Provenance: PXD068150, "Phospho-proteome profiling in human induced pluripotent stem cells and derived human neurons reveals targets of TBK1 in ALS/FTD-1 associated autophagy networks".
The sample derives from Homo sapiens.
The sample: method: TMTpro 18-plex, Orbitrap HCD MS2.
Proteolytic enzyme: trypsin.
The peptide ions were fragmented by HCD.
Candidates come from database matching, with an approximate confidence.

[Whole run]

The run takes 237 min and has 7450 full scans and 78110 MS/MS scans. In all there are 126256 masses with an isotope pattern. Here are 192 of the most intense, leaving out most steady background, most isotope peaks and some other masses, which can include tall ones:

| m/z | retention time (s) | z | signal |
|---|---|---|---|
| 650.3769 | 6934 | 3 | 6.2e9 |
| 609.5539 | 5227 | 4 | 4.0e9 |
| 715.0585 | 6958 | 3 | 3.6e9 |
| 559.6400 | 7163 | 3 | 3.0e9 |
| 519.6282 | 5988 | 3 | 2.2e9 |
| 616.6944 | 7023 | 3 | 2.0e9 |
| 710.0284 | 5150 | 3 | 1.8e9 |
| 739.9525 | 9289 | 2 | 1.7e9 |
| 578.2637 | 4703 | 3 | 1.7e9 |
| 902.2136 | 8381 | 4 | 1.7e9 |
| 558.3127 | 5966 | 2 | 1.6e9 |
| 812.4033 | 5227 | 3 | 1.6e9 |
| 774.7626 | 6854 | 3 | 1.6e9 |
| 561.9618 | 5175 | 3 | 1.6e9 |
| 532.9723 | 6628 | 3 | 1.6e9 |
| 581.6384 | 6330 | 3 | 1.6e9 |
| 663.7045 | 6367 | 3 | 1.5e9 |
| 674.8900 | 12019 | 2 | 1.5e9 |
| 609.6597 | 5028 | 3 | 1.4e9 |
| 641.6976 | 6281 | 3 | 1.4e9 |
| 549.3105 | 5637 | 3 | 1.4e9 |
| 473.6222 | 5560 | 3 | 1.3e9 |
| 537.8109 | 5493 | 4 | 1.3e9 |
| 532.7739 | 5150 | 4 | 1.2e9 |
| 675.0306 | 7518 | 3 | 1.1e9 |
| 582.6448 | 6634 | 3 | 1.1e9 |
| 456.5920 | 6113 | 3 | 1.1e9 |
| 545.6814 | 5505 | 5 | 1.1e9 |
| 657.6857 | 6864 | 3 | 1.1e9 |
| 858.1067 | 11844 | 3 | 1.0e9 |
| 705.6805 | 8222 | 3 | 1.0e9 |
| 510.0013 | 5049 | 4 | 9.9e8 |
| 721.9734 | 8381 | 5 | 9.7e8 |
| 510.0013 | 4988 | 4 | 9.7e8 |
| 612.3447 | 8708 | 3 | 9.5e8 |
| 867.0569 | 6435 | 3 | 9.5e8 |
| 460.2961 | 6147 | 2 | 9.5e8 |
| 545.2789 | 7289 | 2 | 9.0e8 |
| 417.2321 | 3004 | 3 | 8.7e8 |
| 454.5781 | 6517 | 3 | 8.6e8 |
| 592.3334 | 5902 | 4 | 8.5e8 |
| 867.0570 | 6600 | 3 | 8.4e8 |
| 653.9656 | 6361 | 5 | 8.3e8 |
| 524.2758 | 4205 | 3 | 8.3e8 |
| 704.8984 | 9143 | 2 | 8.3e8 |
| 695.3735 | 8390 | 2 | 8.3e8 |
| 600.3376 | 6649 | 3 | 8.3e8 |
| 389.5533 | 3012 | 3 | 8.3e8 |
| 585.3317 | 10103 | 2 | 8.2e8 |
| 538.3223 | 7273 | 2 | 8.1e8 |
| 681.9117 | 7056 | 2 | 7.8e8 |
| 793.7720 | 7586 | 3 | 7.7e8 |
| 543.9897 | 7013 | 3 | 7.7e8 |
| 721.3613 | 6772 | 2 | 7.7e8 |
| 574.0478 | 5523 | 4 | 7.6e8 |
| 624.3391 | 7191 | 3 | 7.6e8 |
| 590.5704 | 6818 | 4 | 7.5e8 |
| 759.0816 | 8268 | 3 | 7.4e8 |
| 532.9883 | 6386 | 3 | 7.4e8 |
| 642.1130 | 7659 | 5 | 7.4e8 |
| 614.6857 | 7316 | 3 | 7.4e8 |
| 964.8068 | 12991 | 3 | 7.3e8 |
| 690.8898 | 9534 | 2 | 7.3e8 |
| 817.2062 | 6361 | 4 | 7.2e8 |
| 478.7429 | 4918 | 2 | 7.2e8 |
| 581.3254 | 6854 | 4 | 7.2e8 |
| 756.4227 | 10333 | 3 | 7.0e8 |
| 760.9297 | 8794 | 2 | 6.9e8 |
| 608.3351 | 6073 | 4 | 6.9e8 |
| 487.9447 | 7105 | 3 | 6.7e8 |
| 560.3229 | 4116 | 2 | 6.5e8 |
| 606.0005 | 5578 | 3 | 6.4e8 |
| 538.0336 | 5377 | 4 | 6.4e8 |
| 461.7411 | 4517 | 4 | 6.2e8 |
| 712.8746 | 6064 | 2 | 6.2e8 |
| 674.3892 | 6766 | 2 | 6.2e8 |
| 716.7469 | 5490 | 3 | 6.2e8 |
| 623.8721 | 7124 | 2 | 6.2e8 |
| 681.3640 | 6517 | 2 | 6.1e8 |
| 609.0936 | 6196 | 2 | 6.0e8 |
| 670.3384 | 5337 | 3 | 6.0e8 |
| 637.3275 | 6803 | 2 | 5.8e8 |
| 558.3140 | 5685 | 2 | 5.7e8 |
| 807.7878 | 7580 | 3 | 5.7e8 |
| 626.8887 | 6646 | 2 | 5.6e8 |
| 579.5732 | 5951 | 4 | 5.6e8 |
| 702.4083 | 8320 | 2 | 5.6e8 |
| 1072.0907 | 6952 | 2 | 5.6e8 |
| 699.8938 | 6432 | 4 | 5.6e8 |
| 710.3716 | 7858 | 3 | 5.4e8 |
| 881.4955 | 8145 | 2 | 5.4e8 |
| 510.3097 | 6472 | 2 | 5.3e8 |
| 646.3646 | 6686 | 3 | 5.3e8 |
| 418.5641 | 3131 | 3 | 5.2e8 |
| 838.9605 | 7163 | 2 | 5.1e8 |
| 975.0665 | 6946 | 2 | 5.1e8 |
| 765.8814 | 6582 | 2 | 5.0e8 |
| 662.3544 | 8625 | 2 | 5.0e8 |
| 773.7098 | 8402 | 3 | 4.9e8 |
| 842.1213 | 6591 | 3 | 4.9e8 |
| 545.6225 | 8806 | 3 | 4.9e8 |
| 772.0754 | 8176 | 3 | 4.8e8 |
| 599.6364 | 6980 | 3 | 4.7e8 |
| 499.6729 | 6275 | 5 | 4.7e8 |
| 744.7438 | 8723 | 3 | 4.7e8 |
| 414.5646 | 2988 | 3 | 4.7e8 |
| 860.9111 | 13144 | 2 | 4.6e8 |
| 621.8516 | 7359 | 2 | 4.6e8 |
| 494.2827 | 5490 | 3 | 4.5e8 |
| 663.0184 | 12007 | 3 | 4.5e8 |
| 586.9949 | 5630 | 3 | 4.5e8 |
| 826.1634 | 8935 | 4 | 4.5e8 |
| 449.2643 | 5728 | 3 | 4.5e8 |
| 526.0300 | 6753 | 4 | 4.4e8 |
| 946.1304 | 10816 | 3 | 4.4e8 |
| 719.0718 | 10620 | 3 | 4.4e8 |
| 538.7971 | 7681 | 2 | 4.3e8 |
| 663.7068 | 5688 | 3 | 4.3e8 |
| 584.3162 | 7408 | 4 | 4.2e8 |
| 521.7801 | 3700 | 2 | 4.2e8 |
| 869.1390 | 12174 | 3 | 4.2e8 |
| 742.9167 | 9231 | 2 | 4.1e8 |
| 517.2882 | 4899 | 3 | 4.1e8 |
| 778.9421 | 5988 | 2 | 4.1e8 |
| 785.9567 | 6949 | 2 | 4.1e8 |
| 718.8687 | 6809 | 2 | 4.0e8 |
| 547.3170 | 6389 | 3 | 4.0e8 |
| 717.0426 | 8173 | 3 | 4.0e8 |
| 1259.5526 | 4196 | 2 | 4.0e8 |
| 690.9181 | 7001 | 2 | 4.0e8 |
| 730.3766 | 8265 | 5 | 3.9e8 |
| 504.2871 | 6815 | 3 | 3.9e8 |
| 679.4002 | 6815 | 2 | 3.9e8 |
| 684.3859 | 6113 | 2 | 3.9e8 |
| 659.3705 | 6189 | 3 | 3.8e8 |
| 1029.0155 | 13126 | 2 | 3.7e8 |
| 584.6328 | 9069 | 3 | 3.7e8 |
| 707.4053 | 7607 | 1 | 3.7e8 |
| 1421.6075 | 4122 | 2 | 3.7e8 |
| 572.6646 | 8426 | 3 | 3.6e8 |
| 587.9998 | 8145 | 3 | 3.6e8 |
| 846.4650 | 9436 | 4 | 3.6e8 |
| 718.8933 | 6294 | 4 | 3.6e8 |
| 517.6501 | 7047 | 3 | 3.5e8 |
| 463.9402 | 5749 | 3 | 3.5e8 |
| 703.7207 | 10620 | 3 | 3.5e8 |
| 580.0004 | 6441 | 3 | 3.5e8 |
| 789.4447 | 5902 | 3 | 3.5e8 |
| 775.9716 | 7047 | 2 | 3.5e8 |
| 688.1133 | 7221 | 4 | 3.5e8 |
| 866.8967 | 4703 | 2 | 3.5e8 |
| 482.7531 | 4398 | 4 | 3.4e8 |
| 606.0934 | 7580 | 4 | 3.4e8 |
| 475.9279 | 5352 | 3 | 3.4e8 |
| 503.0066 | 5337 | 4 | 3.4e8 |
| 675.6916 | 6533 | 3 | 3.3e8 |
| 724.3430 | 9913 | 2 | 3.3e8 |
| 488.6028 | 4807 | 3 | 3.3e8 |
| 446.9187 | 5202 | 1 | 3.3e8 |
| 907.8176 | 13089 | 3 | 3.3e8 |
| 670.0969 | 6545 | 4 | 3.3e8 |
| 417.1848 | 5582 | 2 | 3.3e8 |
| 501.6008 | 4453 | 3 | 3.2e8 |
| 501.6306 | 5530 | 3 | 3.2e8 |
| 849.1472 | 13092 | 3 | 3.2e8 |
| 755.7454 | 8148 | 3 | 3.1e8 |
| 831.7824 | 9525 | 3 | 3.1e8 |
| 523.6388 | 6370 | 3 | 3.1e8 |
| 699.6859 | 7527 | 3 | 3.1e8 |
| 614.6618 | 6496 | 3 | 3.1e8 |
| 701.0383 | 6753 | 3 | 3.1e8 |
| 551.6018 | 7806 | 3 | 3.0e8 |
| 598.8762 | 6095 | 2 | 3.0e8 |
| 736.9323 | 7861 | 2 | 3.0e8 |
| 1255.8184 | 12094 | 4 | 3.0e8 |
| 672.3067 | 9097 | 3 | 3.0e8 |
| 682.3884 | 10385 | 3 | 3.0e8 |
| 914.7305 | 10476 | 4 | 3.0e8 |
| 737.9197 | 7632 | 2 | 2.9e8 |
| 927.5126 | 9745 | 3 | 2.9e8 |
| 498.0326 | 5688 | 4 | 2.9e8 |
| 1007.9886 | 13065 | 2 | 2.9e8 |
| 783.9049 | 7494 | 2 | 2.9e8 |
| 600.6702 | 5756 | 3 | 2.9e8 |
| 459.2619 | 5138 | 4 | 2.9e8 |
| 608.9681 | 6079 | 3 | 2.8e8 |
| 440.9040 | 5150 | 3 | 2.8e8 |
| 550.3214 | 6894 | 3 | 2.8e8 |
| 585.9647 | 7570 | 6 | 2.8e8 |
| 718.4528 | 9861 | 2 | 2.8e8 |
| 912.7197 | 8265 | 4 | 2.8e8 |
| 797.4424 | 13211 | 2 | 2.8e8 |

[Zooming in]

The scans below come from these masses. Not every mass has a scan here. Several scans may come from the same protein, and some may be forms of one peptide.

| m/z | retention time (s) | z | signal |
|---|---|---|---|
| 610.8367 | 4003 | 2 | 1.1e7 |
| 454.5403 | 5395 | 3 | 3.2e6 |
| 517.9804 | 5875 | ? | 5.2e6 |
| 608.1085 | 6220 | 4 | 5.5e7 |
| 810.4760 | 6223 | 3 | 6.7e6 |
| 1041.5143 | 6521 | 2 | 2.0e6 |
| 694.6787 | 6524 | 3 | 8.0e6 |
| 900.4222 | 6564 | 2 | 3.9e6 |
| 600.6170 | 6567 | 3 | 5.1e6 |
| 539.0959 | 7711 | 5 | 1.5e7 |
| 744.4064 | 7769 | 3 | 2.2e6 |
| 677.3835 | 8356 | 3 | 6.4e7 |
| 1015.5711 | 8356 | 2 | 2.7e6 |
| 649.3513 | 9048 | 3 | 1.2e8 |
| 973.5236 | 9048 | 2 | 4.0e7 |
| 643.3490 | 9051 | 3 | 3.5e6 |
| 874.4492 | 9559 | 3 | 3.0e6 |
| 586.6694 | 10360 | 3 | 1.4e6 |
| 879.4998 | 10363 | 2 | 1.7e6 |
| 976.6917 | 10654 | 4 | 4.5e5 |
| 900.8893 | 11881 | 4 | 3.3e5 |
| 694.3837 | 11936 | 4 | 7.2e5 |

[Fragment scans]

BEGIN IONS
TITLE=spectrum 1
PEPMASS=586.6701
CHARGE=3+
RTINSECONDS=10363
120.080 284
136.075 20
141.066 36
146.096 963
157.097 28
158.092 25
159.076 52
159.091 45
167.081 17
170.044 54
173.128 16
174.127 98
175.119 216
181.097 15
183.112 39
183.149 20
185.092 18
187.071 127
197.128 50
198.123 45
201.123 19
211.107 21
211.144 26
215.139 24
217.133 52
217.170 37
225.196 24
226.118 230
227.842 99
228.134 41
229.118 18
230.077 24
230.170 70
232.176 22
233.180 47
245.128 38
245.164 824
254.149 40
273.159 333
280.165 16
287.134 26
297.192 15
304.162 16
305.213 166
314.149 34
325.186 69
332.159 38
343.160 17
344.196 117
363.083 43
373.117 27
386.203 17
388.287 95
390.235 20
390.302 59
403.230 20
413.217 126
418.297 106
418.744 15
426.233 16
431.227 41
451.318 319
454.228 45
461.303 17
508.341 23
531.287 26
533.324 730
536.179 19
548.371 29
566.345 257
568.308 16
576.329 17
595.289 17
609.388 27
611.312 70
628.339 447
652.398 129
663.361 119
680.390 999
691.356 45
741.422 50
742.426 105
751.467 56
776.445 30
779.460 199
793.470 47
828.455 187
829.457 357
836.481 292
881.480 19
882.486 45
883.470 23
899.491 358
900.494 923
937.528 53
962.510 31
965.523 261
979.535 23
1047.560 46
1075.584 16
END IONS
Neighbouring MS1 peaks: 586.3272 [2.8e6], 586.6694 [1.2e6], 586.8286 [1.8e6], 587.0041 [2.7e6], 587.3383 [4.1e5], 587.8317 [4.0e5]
Best match: (tmtpro)-IDFVGELNDK(tmtpro), very strong, 99%
Protein: Puromycin-sensitive aminopeptidase (NPEPPS, P55786) (or a close relative)
Peak assignments: 680.390 (b(3)); 533.324 (b(2)); 451.318 (y(1)); 836.481 (b(5)); 120.080 (Imm-F); 965.523 (b(6)); 566.345 (y(2)); 779.460 (b(4)); 305.213 (cleaved tag); 652.398 (a(3)); 663.361 (y(3)-NH3); 418.297 (b(1)); 390.302 (a(1)); 751.467 (a(4)); 937.528 (a(6)); 793.470 (y(4)); 962.510 (y(6)-NH3); 776.445 (y(4)-NH3); 531.287 (y(7)-NH3 2+); 979.535 (y(6)); 343.160 (internal LND)

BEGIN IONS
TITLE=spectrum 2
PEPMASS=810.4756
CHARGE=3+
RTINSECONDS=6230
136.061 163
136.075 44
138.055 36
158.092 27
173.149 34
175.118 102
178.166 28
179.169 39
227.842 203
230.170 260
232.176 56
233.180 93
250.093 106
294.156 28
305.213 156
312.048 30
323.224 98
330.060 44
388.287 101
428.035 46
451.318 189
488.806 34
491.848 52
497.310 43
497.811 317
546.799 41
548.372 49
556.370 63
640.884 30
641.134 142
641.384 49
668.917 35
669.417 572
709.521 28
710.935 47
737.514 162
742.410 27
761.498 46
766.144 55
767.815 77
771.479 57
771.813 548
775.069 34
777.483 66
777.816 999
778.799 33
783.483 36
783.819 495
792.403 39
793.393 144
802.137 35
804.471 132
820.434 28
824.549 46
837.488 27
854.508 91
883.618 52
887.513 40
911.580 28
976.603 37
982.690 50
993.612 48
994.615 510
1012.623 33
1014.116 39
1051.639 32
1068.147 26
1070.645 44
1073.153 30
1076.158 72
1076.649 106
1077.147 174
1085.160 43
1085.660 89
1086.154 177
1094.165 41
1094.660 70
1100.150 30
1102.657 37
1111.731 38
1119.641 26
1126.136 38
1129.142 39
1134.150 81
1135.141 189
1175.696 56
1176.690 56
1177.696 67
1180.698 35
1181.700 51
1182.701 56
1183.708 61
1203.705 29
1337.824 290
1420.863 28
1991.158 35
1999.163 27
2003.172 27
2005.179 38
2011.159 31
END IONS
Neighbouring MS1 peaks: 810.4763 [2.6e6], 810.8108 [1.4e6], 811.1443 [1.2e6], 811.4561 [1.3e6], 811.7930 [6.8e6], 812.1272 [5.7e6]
Best match: (tmtpro)-K(tmtpro)SST(ph)PEEVK(tmtpro)K(tmtpro), very strong, 99%
Protein: Cofilin-1 (CFL1, P23528)
Peak assignments: 777.816 (precursor-H3PO4 3+); 669.417 (y(6) 2+); 994.615 (b(4)-H3PO4); 497.811 (b(4)-H3PO4 2+); 1337.824 (y(6)); 451.318 (y(1)); 737.514 (b(1)); 305.213 (cleaved tag); 804.471 (precursor-H2O 3+); 556.370 (y(4) 2+); 491.848 (y(3) 2+); 883.618 (y(2)); 982.690 (y(3)); 710.935 (y(7)-H3PO4 2+); 824.549 (b(2)); 546.799 (b(4) 2+); 887.513 (internal PEEVK(tmtpro)); 1111.731 (y(4)); 911.580 (b(3)); 1420.863 (y(7)-H3PO4); 709.521 (a(1))

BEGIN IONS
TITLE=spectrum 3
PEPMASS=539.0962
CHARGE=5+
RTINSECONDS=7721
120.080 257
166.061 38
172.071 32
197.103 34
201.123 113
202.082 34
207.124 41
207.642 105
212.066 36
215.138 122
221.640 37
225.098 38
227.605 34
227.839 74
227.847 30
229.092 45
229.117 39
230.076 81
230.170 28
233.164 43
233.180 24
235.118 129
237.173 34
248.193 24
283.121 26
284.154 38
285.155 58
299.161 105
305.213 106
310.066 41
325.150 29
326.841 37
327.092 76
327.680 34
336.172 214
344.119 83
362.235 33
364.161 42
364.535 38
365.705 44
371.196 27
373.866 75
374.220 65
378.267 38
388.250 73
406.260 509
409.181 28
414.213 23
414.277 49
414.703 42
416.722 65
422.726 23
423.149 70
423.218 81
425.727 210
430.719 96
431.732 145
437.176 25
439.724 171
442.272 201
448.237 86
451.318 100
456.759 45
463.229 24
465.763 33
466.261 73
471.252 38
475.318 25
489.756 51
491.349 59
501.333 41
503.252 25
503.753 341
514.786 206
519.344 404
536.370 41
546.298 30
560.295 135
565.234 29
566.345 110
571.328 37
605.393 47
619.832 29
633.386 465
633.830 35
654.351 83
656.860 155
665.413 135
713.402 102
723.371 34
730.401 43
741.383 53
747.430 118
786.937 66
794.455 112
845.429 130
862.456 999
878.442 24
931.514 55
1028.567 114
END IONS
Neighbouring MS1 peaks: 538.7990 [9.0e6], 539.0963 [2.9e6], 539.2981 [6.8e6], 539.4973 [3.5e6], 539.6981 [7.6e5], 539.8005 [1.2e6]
Best match: (tmtpro)-HPDSHQLFIGNLPHEVDK(tmtpro), very strong, 99%
Protein: Ras GTPase-activating protein-binding protein 1 (G3BP1, Q13283)
Peak assignments: 503.753 (b(6) 2+); 120.080 (Imm-F); 336.172 (b(6) 3+); 514.786 (y(6) 2+); 442.272 (b(1)); 439.724 (b(5) 2+); 656.860 (y(9) 2+); 665.413 (y(3)); 560.295 (b(7) 2+); 1028.567 (y(6)); 794.455 (y(4)); 566.345 (y(2)); 305.213 (cleaved tag); 713.402 (y(10) 2+); 451.318 (y(1)); 430.719 (b(5)-H2O 2+); 654.351 (b(3)); 373.866 (b(7) 3+); 466.261 (y(5) 2+); 786.937 (y(11) 2+); 285.155 (internal IGN); 931.514 (y(5)); 741.383 (b(4)); 414.277 (a(1)); 364.161 (internal PHE); 571.328 (y(7) 2+); 221.640 (b(1) 2+); 633.830 (b(8) 2+); 723.371 (b(4)-H2O); 327.680 (b(3) 2+); 565.234 (internal PDSHQ); 619.832 (y(8)-NH3 2+); 371.196 (b(4) 2+); 437.176 (internal PDSH); 463.229 (internal PHEV); 878.442 (b(5))

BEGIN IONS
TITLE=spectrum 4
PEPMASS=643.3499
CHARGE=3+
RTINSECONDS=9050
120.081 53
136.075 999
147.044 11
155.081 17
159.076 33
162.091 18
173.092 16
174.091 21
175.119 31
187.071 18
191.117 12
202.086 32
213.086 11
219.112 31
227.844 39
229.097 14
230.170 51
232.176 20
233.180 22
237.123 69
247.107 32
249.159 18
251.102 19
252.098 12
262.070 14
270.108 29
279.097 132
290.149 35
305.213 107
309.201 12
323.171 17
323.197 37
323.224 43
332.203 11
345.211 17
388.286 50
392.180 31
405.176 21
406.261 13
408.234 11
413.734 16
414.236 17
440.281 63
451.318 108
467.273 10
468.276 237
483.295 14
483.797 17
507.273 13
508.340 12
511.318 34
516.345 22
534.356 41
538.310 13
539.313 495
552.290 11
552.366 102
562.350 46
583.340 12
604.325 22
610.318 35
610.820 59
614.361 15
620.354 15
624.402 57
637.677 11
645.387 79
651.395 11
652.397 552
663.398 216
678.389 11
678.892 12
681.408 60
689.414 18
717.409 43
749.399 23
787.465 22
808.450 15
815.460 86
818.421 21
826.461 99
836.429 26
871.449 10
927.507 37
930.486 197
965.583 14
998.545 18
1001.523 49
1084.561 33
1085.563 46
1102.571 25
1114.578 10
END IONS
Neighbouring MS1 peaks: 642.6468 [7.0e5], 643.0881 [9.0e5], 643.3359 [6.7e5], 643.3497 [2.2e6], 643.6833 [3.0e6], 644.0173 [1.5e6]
Best match: (tmtpro)-YALYDATYET(-h2o)K(tmtpro), weak, 50%; else (tmtpro)-YALYDATYE(-h2o)TK(tmtpro), weak, 40%
Protein: Cofilin-1 (CFL1, P23528) (or a close relative)
Peak assignments (top candidate): 136.075 (Imm-Y); 652.397 (b(3)); 539.313 (b(2)); 468.276 (b(1)); 663.398 (y(3)); 930.486 (b(5)); 279.097 (internal YD); 451.318 (y(1)); 305.213 (cleaved tag); 826.461 (y(4)); 815.460 (b(4)); 645.387 (y(3)-H2O); 440.281 (a(1)); 624.402 (a(3)); 1001.523 (b(6)); 534.356 (y(2)); 927.507 (y(5)); 323.197 (y(3)-H2O 2+); 511.318 (a(2)); 1084.561 (b(7)-H2O); 159.076 (internal DA-CO); 392.180 (internal LYD); 1102.571 (b(7)); 516.345 (y(2)-H2O); 787.465 (a(4)); 251.102 (internal YD-CO); 187.071 (internal DA); 998.545 (y(6)); 155.081 (internal AT-H2O); 173.092 (internal AT); 413.734 (y(4) 2+); 808.450 (y(4)-H2O); 213.086 (internal ET(-h2o)); 332.203 (y(3) 2+); 637.677 (precursor-NH3 3+)

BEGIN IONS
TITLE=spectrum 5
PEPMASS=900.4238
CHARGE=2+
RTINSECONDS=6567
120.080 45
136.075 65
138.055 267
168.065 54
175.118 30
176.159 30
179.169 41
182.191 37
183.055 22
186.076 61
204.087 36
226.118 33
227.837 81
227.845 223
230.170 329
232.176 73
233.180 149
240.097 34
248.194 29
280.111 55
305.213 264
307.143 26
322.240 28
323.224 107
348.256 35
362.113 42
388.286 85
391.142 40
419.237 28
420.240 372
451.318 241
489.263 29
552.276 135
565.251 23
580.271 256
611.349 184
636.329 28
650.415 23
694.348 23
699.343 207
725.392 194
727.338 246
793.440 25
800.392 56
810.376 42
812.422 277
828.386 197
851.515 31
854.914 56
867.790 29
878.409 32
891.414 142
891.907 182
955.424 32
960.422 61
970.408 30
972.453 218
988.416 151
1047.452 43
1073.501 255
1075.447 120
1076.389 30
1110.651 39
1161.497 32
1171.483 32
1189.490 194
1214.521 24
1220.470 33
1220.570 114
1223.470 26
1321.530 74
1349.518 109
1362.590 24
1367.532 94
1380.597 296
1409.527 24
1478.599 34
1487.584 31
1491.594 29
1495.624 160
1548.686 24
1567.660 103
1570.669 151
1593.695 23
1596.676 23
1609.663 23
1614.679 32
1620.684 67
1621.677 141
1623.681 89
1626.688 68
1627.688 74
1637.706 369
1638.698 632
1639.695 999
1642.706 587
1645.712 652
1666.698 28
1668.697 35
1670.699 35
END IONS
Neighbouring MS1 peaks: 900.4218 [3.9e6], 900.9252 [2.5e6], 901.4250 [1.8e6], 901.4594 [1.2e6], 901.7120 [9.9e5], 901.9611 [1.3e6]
Best match: (tmtpro)-DC(cam)FTC(cam)SNC(cam)K(tmtpro), very strong, 99%
Protein: Four and a half LIM domains protein 1 (FHL1, Q13642)
Peak assignments: 420.240 (b(1)); 1380.597 (y(8)); 812.422 (y(4)); 305.213 (cleaved tag); 580.271 (b(2)); 1073.501 (y(6)); 727.338 (b(3)); 451.318 (y(1)); 972.453 (y(5)); 699.343 (a(3)); 828.386 (b(4)); 1189.490 (b(7)); 725.392 (y(3)); 611.349 (y(2)); 891.907 (precursor-NH3 2+); 988.416 (b(5)); 891.414 (precursor-H2O 2+); 552.276 (a(2)); 1075.447 (b(6)); 1220.570 (y(7)); 1349.518 (b(8)); 1321.530 (a(8)); 960.422 (a(5)); 800.392 (a(4)); 120.080 (Imm-F); 1047.452 (a(6)); 810.376 (b(4)-H2O); 362.113 (internal C(cam)SN); 1161.497 (a(7)); 955.424 (y(5)-NH3); 1171.483 (b(7)-H2O); 970.408 (b(5)-H2O); 1362.590 (y(8)-H2O)

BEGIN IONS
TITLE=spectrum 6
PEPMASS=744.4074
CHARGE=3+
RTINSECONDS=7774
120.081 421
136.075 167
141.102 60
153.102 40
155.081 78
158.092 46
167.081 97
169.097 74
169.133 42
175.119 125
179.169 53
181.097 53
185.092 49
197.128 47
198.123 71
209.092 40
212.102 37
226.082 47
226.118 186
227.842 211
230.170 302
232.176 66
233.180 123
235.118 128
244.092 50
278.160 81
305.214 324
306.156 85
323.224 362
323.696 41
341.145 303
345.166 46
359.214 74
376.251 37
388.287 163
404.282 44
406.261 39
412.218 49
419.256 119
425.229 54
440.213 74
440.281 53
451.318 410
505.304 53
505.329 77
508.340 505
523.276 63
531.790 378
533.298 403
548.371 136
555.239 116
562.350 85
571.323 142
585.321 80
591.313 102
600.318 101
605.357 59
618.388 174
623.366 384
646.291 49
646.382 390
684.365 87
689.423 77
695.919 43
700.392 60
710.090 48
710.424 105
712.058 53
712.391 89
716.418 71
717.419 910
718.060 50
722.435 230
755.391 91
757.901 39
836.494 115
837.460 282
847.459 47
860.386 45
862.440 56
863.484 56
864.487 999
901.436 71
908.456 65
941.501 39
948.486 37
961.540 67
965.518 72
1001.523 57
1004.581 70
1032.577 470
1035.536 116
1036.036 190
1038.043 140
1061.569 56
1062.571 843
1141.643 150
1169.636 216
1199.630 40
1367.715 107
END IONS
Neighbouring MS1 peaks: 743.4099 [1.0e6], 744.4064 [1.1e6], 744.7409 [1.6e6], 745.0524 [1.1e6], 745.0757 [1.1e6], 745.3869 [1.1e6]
Best match: (tmtpro)-NNLAFPAHPQDVDGK(tmtpro), very strong, 99%
Protein: NHS-like protein 1 (NHSL1, Q5SYE7)
Peak assignments: 864.487 (b(5)); 717.419 (b(4)); 1062.571 (y(7)); 508.340 (y(2)); 1032.577 (b(7)); 120.081 (Imm-F); 451.318 (y(1)); 533.298 (b(2)); 646.382 (b(3)); 623.366 (y(3)); 531.790 (y(7) 2+); 305.214 (cleaved tag); 341.145 (internal PQD); 837.460 (y(5)); 722.435 (y(4)); 1169.636 (b(8)); 226.118 (internal PQ); 618.388 (a(3)); 1141.643 (a(8)); 235.118 (internal HP); 419.256 (b(1)); 555.239 (internal PQDVD); 836.494 (a(5)); 1367.715 (y(10)); 591.313 (y(8)-H2O 2+); 600.318 (y(8) 2+); 755.391 (b(11) 2+); 684.365 (y(10) 2+); 306.156 (internal PAH); 585.321 (b(8) 2+); 689.423 (a(4)); 169.097 (internal PA); 440.213 (internal PQDV); 965.518 (y(6)); 198.123 (internal PQ-CO); 1004.581 (a(7)); 961.540 (b(6)); 523.276 (y(7)-NH3 2+); 141.102 (internal PA-CO); 700.392 (b(4)-NH3); 605.357 (y(3)-H2O); 862.440 (b(13) 2+); 505.304 (a(2)); 244.092 (internal QD); 646.291 (internal PAHPQD); 847.459 (b(5)-NH3); 1199.630 (y(8)); 757.901 (y(11) 2+); 948.486 (y(6)-NH3)

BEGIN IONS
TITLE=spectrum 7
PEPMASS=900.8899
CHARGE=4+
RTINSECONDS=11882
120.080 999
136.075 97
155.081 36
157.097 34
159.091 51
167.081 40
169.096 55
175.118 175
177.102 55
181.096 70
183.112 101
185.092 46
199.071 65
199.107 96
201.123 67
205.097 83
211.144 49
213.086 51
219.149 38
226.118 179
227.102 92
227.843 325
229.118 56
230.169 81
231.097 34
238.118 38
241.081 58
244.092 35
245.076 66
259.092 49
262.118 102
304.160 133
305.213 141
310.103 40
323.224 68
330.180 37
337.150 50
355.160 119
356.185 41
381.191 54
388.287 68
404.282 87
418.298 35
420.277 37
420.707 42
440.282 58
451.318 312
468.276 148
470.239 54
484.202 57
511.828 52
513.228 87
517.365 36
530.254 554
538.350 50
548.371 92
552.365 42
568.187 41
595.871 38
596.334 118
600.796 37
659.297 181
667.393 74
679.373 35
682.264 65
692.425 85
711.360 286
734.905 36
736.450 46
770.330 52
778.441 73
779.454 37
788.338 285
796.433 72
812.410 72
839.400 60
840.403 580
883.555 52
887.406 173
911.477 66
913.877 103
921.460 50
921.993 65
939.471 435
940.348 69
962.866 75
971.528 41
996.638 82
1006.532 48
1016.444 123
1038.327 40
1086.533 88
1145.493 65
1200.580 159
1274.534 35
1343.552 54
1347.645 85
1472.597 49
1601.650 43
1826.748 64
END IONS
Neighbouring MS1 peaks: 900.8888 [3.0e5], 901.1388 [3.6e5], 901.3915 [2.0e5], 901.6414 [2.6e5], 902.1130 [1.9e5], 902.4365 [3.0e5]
Best match: (tmtpro)-YQDEVFGGFVTEPQEES(ph)EEEVEEPEER, very strong, 99%
Protein: Ras GTPase-activating protein-binding protein 1 (G3BP1, Q13283)
Peak assignments: 120.080 (Imm-F); 840.403 (b(4)); 530.254 (y(4)); 939.471 (b(5)); 711.360 (b(3)); 788.338 (y(6)); 659.297 (y(5)); 226.118 (internal PQ); 175.118 (y(1)); 887.406 (y(7)); 1200.580 (b(8)); 468.276 (b(1)); 305.213 (cleaved tag); 304.160 (y(2)); 1016.444 (y(8)); 355.160 (internal EPQ); 596.334 (b(2)); 913.877 (y(15)-H3PO4 2+); 262.118 (internal FGG); 183.112 (internal VT-H2O); 136.075 (Imm-Y); 199.107 (internal EP-CO); 227.102 (internal EP); 1086.533 (b(6)); 513.228 (y(4)-NH3); 1347.645 (b(9)); 205.097 (internal FG); 962.866 (y(15) 2+); 812.410 (a(4)); 201.123 (internal VT); 245.076 (internal DE); 911.477 (a(5)); 1145.493 (y(9)); 1826.748 (y(15)-H3PO4); 241.081 (internal EE-H2O); 440.282 (a(1)); 484.202 (internal EPQE); 229.118 (internal EV); 177.102 (internal FG-CO); 1343.552 (y(11)-H3PO4); 770.330 (y(6)-H2O); 213.086 (internal TE-H2O); 921.460 (b(5)-H2O); 337.150 (internal EPQ-H2O); 1472.597 (y(12)-H3PO4); 259.092 (internal EE); 1601.650 (y(13)-H3PO4); 1274.534 (y(10)); 244.092 (internal QD); 231.097 (internal TE)

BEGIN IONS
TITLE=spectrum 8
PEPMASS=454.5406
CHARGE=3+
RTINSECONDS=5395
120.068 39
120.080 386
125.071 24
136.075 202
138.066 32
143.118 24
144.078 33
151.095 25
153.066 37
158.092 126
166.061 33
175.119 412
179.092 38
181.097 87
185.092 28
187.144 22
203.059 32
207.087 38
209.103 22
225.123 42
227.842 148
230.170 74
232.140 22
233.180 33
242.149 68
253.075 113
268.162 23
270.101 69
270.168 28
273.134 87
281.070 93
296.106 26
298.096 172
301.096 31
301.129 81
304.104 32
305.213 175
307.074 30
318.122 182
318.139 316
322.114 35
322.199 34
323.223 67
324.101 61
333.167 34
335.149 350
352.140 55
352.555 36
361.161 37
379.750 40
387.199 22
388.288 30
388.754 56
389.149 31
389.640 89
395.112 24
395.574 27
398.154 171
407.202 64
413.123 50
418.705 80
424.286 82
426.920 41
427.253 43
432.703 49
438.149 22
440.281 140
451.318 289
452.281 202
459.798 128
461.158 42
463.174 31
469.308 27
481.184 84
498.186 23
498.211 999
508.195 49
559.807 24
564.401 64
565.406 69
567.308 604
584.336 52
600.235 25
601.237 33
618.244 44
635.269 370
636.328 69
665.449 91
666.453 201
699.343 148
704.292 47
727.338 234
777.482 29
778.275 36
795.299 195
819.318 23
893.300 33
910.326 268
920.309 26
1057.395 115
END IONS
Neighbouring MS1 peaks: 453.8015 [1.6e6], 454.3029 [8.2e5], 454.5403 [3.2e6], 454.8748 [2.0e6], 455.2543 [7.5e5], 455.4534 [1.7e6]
Best match: (tmtpro)-FDC(cam)HYC(cam)R, very strong, 99%
Protein: Four and a half LIM domains protein 1 (FHL1, Q13642)
Peak assignments: 498.211 (y(3)); 567.308 (b(2)); 175.119 (y(1)); 120.080 (Imm-F); 635.269 (y(4)); 335.149 (y(2)); 318.139 (y(4) 2+); 910.326 (y(6)); 727.338 (b(3)); 452.281 (b(1)); 136.075 (Imm-Y); 795.299 (y(5)); 318.122 (y(2)-NH3); 305.213 (cleaved tag); 298.096 (internal C(cam)H); 398.154 (y(5) 2+); 699.343 (a(3)); 158.092 (y(1)-NH3); 389.640 (y(5)-NH3 2+); 273.134 (internal HY-CO); 481.184 (y(3)-NH3); 424.286 (a(1)); 301.129 (internal HY); 270.101 (internal C(cam)H-CO); 324.101 (internal YC(cam)); 413.123 (internal DC(cam)H); 432.703 (b(4) 2+); 618.244 (y(4)-NH3); 461.158 (internal C(cam)HY); 778.275 (y(5)-NH3); 893.300 (y(6)-NH3); 296.106 (internal YC(cam)-CO)

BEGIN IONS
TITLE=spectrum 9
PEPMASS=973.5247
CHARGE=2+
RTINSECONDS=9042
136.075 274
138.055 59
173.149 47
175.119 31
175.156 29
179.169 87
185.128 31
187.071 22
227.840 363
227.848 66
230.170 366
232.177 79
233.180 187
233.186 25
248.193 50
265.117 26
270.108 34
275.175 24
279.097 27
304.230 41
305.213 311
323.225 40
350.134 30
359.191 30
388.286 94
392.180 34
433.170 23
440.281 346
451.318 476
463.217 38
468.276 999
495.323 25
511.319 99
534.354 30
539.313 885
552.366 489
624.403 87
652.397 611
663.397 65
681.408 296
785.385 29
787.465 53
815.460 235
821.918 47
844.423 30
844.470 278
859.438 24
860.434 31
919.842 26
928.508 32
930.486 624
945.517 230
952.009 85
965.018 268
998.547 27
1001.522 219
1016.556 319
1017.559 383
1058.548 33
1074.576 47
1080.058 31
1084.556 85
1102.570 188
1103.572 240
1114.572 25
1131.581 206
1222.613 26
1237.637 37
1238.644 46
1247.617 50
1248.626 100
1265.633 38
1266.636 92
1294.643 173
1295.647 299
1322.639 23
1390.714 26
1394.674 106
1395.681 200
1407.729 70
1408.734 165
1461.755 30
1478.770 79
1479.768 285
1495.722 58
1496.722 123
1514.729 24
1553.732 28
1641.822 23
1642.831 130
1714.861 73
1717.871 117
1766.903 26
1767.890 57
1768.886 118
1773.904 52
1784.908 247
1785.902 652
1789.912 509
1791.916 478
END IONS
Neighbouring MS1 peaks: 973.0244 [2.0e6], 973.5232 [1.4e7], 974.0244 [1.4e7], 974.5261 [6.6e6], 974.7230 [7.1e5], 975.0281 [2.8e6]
Best match: (tmtpro)-YALYDATYETK(tmtpro), very strong, 99%
Protein: Cofilin-1 (CFL1, P23528) (or a close relative)
Peak assignments: 468.276 (b(1)); 539.313 (b(2)); 930.486 (b(5)); 652.397 (b(3)); 552.366 (y(2)); 451.318 (y(1)); 1017.559 (y(6) isotope); 440.281 (a(1)); 1016.556 (y(6)); 305.213 (cleaved tag); 681.408 (y(3)); 844.470 (y(4)); 136.075 (Imm-Y); 1103.572 (b(7) isotope); 815.460 (b(4)); 945.517 (y(5)); 1001.522 (b(6)); 1131.581 (y(7)); 1102.570 (b(7)); 1294.643 (y(8)); 1394.674 (b(9)); 511.319 (a(2)); 624.403 (a(3)); 1084.556 (b(7)-H2O); 1478.770 (y(10)); 1407.729 (y(9)); 663.397 (y(3)-H2O); 1495.722 (b(10)); 787.465 (a(4)); 1247.617 (b(8)-H2O); 1074.576 (a(7)); 1238.644 (a(8) isotope); 1265.633 (b(8)); 463.217 (internal ALYD); 1237.637 (a(8)); 392.180 (internal LYD); 185.128 (internal AL); 534.354 (y(2)-H2O); 350.134 (internal YDA); 279.097 (internal YD); 998.547 (y(6)-H2O); 265.117 (internal TY); 1390.714 (y(9)-NH3); 187.071 (internal DA)

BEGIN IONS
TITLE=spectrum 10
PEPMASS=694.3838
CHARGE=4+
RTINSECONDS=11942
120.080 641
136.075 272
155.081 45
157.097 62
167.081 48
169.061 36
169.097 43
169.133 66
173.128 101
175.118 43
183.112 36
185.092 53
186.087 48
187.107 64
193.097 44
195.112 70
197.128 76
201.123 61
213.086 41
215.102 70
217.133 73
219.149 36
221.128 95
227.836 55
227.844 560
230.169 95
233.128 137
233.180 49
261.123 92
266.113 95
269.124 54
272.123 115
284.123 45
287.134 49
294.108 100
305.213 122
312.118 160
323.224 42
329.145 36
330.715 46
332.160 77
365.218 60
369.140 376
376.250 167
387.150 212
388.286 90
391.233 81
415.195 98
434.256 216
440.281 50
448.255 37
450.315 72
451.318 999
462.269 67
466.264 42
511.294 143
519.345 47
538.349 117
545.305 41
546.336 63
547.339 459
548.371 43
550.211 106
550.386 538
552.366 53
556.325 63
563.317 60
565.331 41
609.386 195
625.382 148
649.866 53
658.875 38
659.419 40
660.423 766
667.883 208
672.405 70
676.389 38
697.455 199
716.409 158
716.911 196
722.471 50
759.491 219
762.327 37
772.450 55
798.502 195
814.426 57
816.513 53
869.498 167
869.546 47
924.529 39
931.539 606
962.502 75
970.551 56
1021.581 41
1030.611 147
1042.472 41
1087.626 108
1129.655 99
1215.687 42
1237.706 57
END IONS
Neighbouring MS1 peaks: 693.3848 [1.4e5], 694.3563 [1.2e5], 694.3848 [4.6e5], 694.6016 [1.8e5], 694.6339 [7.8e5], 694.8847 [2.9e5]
Best match: (tmtpro)-EILVGDVGQTVDDPYATFVK(tmtpro), very strong, 99%
Protein: Cofilin-1 (CFL1, P23528)
Peak assignments: 451.318 (y(1)); 660.423 (b(3)); 120.080 (Imm-F); 931.539 (b(6)); 550.386 (y(2)); 547.339 (b(2)); 136.075 (Imm-Y); 759.491 (b(4)); 434.256 (b(1)); 697.455 (y(3)); 798.502 (y(4)); 1030.611 (b(7)); 233.128 (internal PY-CO); 305.213 (cleaved tag); 272.123 (internal VGD); 1087.626 (b(8)); 173.128 (internal TV-CO); 1129.655 (y(7)); 261.123 (internal PY); 332.160 (internal PYA); 215.102 (internal DV); 187.107 (internal DV-CO); 556.325 (y(7)-H2O 2+); 157.097 (internal VG); 201.123 (internal TV); 269.124 (internal GQT-H2O); 185.092 (internal DP-CO); 816.513 (b(5)); 287.134 (internal GQT); 186.087 (internal GQ); 869.546 (y(5)); 519.345 (a(2)); 1215.687 (b(9)); 565.331 (y(7) 2+); 213.086 (internal DP); 329.145 (internal GDVG); 183.112 (internal TV-H2O)

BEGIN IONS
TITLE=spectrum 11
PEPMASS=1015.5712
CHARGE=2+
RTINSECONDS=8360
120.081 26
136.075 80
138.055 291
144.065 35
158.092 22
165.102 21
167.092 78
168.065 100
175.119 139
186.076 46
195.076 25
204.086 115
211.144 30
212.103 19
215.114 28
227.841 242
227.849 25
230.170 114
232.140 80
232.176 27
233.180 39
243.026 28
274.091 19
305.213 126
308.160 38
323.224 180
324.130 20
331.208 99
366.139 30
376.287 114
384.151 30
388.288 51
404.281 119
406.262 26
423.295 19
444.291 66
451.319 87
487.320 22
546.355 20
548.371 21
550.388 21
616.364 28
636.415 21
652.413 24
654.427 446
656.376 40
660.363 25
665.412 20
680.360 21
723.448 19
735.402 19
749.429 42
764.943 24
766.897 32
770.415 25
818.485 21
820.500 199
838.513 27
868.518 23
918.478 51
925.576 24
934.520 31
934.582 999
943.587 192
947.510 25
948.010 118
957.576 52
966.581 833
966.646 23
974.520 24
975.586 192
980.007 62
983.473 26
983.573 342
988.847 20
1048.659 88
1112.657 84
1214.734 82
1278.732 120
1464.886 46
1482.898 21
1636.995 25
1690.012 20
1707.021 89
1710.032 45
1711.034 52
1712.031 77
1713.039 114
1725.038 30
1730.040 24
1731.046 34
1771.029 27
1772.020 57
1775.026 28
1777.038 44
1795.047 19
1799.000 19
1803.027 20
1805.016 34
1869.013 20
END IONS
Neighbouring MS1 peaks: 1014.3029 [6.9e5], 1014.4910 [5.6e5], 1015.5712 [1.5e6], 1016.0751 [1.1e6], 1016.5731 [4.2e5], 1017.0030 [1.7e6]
Best match: (tmtpro)-VM(ox)EK(tmtpro)PS(ph)PLLVGR, very strong, 99%
Protein: Ras GTPase-activating protein-binding protein 1 (G3BP1, Q13283) (or a close relative)
Peak assignments: 966.581 (precursor-H3PO4 2+); 654.427 (y(6)); 983.573 (precursor-CH4SO 2+); 820.500 (y(8)-H3PO4); 175.119 (y(1)); 305.213 (cleaved tag); 1278.732 (b(6)-H3PO4); 404.281 (b(1)); 376.287 (a(1)); 331.208 (y(3)); 1048.659 (b(4)-CH4SO); 1112.657 (b(4)); 232.140 (y(2)); 444.291 (y(4)); 918.478 (y(8)); 616.364 (b(3)-CH4SO); 215.114 (y(2)-NH3); 764.943 (y(11)-H3PO4 2+); 487.320 (b(2)-CH4SO); 158.092 (y(1)-NH3); 680.360 (b(3)); 1799.000 (b(10)); 423.295 (internal PLLV); 723.448 (y(7)-H3PO4)

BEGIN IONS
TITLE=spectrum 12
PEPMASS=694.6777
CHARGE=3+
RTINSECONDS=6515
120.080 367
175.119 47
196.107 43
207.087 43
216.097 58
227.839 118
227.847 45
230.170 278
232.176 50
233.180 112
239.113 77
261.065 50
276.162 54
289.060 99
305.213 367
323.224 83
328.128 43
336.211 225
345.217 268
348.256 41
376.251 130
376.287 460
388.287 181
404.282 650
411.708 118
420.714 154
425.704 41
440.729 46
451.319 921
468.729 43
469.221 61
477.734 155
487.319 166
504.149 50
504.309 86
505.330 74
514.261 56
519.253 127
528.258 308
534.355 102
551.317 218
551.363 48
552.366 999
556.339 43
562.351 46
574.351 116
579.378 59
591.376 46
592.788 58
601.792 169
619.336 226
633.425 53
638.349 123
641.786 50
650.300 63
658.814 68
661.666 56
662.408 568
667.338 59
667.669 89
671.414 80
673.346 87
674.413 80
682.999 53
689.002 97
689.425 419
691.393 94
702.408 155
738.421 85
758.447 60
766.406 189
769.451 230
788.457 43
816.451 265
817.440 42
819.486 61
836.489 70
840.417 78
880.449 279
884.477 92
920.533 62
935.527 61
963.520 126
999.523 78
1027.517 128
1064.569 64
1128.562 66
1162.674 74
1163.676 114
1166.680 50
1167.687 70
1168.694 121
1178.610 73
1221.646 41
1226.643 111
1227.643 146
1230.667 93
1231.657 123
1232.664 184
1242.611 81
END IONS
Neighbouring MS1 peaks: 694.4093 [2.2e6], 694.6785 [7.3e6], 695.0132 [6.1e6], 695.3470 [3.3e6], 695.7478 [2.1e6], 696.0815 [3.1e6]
Best match: (tmtpro)-VM(ox)SQNFTNC(triox)HTK(tmtpro), strong, 90%
Protein: Ras GTPase-activating protein-binding protein 1 (G3BP1, Q13283)
Peak assignments: 552.366 (y(2)); 451.319 (y(1)); 404.282 (b(1)); 376.287 (a(1)); 689.425 (y(3)); 305.213 (cleaved tag); 120.080 (Imm-F); 528.258 (y(6) 2+); 880.449 (b(5)); 345.217 (y(3) 2+); 816.451 (b(5)-CH4SO); 336.211 (y(3)-H2O 2+); 551.317 (b(2)); 766.406 (b(4)); 601.792 (y(7) 2+); 487.319 (b(2)-CH4SO); 477.734 (y(5) 2+); 702.408 (b(4)-CH4SO); 420.714 (y(4) 2+); 1027.517 (b(6)); 519.253 (y(6)-H2O 2+); 963.520 (b(6)-CH4SO); 638.349 (b(3)); 411.708 (y(4)-H2O 2+); 574.351 (b(3)-CH4SO); 534.355 (y(2)-H2O); 289.060 (internal C(triox)H); 689.002 (precursor-NH3 3+); 673.346 (precursor-CH4SO 3+); 1242.611 (b(8)); 671.414 (y(3)-H2O); 999.523 (a(6)); 840.417 (y(4)); 239.113 (internal HT); 1178.610 (b(8)-CH4SO); 658.814 (y(8) 2+); 1128.562 (b(7)); 1064.569 (b(7)-CH4SO); 650.300 (y(8)-NH3 2+); 469.221 (y(5)-NH3 2+); 592.788 (y(7)-H2O 2+); 216.097 (internal SQ); 504.149 (internal TNC(triox)H); 261.065 (internal C(triox)H-CO); 468.729 (y(5)-H2O 2+)

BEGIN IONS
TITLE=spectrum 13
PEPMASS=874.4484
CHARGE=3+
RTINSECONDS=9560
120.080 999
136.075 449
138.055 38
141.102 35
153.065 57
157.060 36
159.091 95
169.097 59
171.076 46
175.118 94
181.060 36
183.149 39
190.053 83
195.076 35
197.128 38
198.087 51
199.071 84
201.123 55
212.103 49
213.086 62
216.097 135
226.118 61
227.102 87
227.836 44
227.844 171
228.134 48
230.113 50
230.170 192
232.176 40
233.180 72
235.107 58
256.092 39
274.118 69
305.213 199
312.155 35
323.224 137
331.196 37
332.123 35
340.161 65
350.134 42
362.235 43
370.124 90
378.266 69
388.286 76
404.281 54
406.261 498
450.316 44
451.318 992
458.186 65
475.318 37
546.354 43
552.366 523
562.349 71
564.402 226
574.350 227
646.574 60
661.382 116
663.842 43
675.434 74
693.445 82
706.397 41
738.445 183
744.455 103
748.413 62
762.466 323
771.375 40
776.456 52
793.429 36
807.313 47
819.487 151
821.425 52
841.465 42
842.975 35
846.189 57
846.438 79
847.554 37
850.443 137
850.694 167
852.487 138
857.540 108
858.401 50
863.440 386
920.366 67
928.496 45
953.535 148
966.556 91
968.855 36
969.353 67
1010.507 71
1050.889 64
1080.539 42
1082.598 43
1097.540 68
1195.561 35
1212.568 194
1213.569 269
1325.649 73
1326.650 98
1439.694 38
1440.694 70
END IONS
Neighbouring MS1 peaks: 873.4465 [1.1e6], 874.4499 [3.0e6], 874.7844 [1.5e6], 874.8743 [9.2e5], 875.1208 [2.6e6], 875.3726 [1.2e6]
Best match: (tmtpro)-TPASSDFSDLNTQTNWTK(tmtpro), very strong, 99%
Protein: NHS-like protein 1 (NHSL1, Q5SYE7)
Peak assignments: 120.080 (Imm-F); 451.318 (y(1)); 552.366 (y(2)); 406.261 (b(1)); 863.440 (b(6)); 1213.569 (b(9) isotope); 574.350 (b(3)); 305.213 (cleaved tag); 1212.568 (b(9)); 738.445 (y(3)); 953.535 (y(5)); 852.487 (y(4)); 216.097 (internal NT); 661.382 (b(4)); 1326.650 (b(10) isotope); 159.091 (Imm-W); 1325.649 (b(10)); 1010.507 (b(7)); 378.266 (a(1)); 1097.540 (b(8)); 458.186 (internal PASSD); 748.413 (b(5)); 169.097 (internal PA); 235.107 (internal FS); 198.087 (internal NT-H2O); 230.113 (internal TQ); 212.103 (internal TQ-H2O); 228.134 (internal LN); 546.354 (a(3)); 350.134 (internal SDF); 1439.694 (b(11)); 475.318 (a(2)); 141.102 (internal PA-CO); 332.123 (internal SDF-H2O)

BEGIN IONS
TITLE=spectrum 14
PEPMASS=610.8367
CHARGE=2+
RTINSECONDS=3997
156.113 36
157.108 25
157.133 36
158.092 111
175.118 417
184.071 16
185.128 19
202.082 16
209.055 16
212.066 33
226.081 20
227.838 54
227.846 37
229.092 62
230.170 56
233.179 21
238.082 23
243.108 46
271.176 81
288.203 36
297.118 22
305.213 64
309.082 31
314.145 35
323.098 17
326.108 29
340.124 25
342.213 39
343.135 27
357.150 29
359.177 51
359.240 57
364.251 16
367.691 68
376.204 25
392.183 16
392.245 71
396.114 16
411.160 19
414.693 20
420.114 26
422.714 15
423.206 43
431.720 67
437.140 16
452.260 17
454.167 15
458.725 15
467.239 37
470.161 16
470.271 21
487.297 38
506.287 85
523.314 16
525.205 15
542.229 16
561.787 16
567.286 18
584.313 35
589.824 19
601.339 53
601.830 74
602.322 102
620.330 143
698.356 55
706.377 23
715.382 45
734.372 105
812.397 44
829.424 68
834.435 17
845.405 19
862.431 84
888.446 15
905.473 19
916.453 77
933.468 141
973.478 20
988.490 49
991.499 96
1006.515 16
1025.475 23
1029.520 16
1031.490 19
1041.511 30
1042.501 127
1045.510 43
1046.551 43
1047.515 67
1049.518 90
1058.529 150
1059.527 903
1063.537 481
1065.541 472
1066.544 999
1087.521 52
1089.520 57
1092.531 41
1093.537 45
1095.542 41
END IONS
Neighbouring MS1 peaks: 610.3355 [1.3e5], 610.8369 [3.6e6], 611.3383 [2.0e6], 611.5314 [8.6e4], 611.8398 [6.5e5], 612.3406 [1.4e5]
Best match: (tmtpro)-SNNNQALR, very strong, 99%
Protein: Ras GTPase-activating protein-binding protein 1 (G3BP1, Q13283)
Peak assignments: 175.118 (y(1)); 620.330 (b(3)); 933.468 (b(6)); 158.092 (y(1)-NH3); 734.372 (b(4)); 602.322 (precursor-NH3 2+); 506.287 (b(2)); 862.431 (b(5)); 271.176 (y(2)-NH3); 601.830 (precursor-H2O 2+); 392.245 (b(1)); 829.424 (y(7)); 305.213 (cleaved tag); 359.240 (y(3)); 698.356 (y(6)-NH3); 601.339 (y(5)); 715.382 (y(6)); 812.397 (y(7)-NH3); 1046.551 (b(7)); 342.213 (y(3)-NH3); 487.297 (y(4)); 288.203 (y(2)); 584.313 (y(5)-NH3); 314.145 (internal NQA); 357.150 (internal NNQ); 343.135 (internal NNN); 157.108 (y(1)-H2O); 706.377 (a(4)); 470.271 (y(4)-NH3); 845.405 (b(5)-NH3); 905.473 (a(6)); 834.435 (a(5)); 1029.520 (b(7)-NH3); 364.251 (a(1))

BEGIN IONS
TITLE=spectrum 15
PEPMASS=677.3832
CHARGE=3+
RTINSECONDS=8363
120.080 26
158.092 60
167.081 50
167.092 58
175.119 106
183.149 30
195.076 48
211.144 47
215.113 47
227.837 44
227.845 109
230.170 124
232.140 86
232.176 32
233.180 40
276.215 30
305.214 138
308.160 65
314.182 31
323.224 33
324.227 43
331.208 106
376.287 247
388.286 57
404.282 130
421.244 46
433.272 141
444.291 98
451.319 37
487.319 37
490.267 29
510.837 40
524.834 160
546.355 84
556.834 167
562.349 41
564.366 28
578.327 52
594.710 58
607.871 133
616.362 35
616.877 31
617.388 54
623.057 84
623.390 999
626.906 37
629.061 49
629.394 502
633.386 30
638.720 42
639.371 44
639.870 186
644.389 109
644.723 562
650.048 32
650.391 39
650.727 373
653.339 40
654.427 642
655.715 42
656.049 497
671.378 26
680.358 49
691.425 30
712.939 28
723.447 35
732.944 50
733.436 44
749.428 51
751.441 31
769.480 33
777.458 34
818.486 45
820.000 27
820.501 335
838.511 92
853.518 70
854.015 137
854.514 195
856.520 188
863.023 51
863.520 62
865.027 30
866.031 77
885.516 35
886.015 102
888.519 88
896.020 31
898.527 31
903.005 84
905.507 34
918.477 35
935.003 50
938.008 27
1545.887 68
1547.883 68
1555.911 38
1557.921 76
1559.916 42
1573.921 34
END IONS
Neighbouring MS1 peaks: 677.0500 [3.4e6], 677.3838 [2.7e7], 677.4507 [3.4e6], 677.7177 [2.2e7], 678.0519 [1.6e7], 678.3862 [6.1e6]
Same neutral mass as scan 11, at another charge and at about the same time. Shared peaks include scan 11's b(1), b(3), y(1), y(2), y(3), y(4), y(6) and y(8).
Best match: (tmtpro)-VM(ox)EK(tmtpro)PS(ph)PLLVGR, very strong, 99%
Protein: Ras GTPase-activating protein-binding protein 1 (G3BP1, Q13283) (or a close relative)
Peak assignments: 654.427 (y(6)); 644.723 (precursor-H3PO4 3+); 656.049 (precursor-CH4SO 3+); 820.501 (y(8)-H3PO4); 376.287 (a(1)); 639.870 (b(6)-H3PO4 2+); 556.834 (b(4) 2+); 305.214 (cleaved tag); 404.282 (b(1)); 175.119 (y(1)); 331.208 (y(3)); 444.291 (y(4)); 232.140 (y(2)); 158.092 (y(1)-NH3); 680.358 (b(3)); 215.113 (y(2)-NH3); 324.227 (internal PLL); 626.906 (y(9)-H3PO4 2+); 487.319 (b(2)-CH4SO); 918.477 (y(8)); 723.447 (y(7)-H3PO4); 616.362 (b(3)-CH4SO); 314.182 (y(3)-NH3); 691.425 (y(10)-H3PO4 2+); 671.378 (precursor-H2O 3+)

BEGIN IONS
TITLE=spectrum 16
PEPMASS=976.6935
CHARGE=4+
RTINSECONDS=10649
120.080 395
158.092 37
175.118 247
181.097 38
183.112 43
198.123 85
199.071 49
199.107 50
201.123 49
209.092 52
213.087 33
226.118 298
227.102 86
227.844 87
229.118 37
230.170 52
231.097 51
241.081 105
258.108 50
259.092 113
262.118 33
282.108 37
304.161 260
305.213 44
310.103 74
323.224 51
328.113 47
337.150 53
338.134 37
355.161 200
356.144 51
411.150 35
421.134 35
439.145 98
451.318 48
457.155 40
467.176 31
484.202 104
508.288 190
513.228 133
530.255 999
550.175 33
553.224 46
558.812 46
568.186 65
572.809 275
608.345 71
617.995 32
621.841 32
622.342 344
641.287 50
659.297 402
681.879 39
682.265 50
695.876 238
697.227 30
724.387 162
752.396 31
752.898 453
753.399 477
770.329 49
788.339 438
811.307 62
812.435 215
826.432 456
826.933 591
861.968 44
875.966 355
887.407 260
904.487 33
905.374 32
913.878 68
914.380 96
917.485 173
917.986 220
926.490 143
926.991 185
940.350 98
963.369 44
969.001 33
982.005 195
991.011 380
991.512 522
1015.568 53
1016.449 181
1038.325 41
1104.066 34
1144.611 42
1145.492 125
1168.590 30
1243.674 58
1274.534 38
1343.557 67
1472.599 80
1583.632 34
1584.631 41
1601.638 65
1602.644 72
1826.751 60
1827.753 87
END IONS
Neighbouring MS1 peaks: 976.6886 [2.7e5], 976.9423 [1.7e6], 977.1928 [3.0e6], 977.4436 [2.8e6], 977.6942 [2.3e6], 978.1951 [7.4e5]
Compared with scan 7, this peptide measures about 303.21 Da heavier. Shared peaks include scan 7's y(2), y(4), y(5), y(6), y(7), y(8), y(9) and y(10).
Best match: (tmtpro)-FRYQDEVFGGFVTEPQEES(ph)EEEVEEPEER, strong, 90%
Protein: Ras GTPase-activating protein-binding protein 1 (G3BP1, Q13283)
Peak assignments: 530.255 (y(4)); 788.339 (y(6)); 659.297 (y(5)); 120.080 (Imm-F); 304.161 (y(2)); 887.407 (y(7)); 175.118 (y(1)); 355.161 (internal EPQ); 1016.449 (y(8)); 513.228 (y(4)-NH3); 1145.492 (y(9)); 484.202 (internal EPQE); 914.380 (y(15)-H3PO4 2+ isotope); 1827.753 (y(15)-H3PO4 isotope); 1472.599 (y(12)-H3PO4); 1602.644 (y(13)-H3PO4 isotope); 913.878 (y(15)-H3PO4 2+); 1343.557 (y(11)-H3PO4); 1601.638 (y(13)-H3PO4); 1826.751 (y(15)-H3PO4); 337.150 (internal EPQ-H2O); 356.144 (internal EEP); 641.287 (y(5)-H2O); 770.329 (y(6)-H2O); 305.213 (cleaved tag); 1274.534 (y(10)); 338.134 (internal EEP-H2O); 158.092 (y(1)-NH3); 262.118 (internal FGG)

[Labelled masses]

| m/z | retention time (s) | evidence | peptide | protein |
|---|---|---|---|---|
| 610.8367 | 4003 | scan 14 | (tmtpro)-SNNNQALR | G3BP1 |
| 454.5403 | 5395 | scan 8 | (tmtpro)-FDC(cam)HYC(cam)R | FHL1 |
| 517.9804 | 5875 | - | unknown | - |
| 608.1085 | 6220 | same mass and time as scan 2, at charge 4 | (tmtpro)-K(tmtpro)SST(ph)PEEVK(tmtpro)K(tmtpro) | CFL1 |
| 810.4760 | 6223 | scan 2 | (tmtpro)-K(tmtpro)SST(ph)PEEVK(tmtpro)K(tmtpro) | CFL1 |
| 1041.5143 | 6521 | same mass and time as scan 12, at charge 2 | (tmtpro)-VM(ox)SQNFTNC(triox)HTK(tmtpro) | G3BP1 |
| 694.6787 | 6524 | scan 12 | (tmtpro)-VM(ox)SQNFTNC(triox)HTK(tmtpro) | G3BP1 |
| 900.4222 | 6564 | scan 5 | (tmtpro)-DC(cam)FTC(cam)SNC(cam)K(tmtpro) | FHL1 |
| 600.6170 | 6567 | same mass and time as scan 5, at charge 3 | (tmtpro)-DC(cam)FTC(cam)SNC(cam)K(tmtpro) | FHL1 |
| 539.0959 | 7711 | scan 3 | (tmtpro)-HPDSHQLFIGNLPHEVDK(tmtpro) | G3BP1 |
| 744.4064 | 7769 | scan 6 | (tmtpro)-NNLAFPAHPQDVDGK(tmtpro) | NHSL1 |
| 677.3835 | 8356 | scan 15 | (tmtpro)-VM(ox)EK(tmtpro)PS(ph)PLLVGR | G3BP1 (or a close relative) |
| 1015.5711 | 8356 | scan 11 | (tmtpro)-VM(ox)EK(tmtpro)PS(ph)PLLVGR | G3BP1 (or a close relative) |
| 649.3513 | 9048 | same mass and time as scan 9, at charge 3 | (tmtpro)-YALYDATYETK(tmtpro) | CFL1 (or a close relative) |
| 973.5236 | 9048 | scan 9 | (tmtpro)-YALYDATYETK(tmtpro) | CFL1 (or a close relative) |
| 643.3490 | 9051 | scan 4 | (tmtpro)-YALYDATYET(-h2o)K(tmtpro) (site uncertain) | CFL1 (or a close relative) |
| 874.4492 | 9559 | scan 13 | (tmtpro)-TPASSDFSDLNTQTNWTK(tmtpro) | NHSL1 |
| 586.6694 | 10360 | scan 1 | (tmtpro)-IDFVGELNDK(tmtpro) | NPEPPS (or a close relative) |
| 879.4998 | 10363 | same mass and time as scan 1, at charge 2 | (tmtpro)-IDFVGELNDK(tmtpro) | NPEPPS (or a close relative) |
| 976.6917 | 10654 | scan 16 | (tmtpro)-FRYQDEVFGGFVTEPQEES(ph)EEEVEEPEER | G3BP1 |
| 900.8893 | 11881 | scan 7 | (tmtpro)-YQDEVFGGFVTEPQEES(ph)EEEVEEPEER | G3BP1 |
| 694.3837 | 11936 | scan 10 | (tmtpro)-EILVGDVGQTVDDPYATFVK(tmtpro) | CFL1 |

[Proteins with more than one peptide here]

- Scans 2, 4, 9 and 10: 3 peptides of Cofilin-1 (CFL1, P23528). These scans cover residues 22-31, 54-73 and 82-92 of its 166 residues. 1 of the peptides could also come from a close relative.
- Scans 3, 7, 11, 12, 14, 15 and 16: 6 peptides of Ras GTPase-activating protein-binding protein 1 (G3BP1, Q13283). These scans cover residues 2-13, 65-76, 99-106, 131-159 and 336-353 of its 466 residues. 1 of the peptides could also come from a close relative.
- Scans 5 and 8: 2 peptides of Four and a half LIM domains protein 1 (FHL1, Q13642). These scans cover residues 5-11 and 125-133 of its 323 residues.
- Scans 6 and 13: 2 peptides of NHS-like protein 1 (NHSL1, Q5SYE7). These scans cover residues 180-197 and 526-540 of its 1610 residues.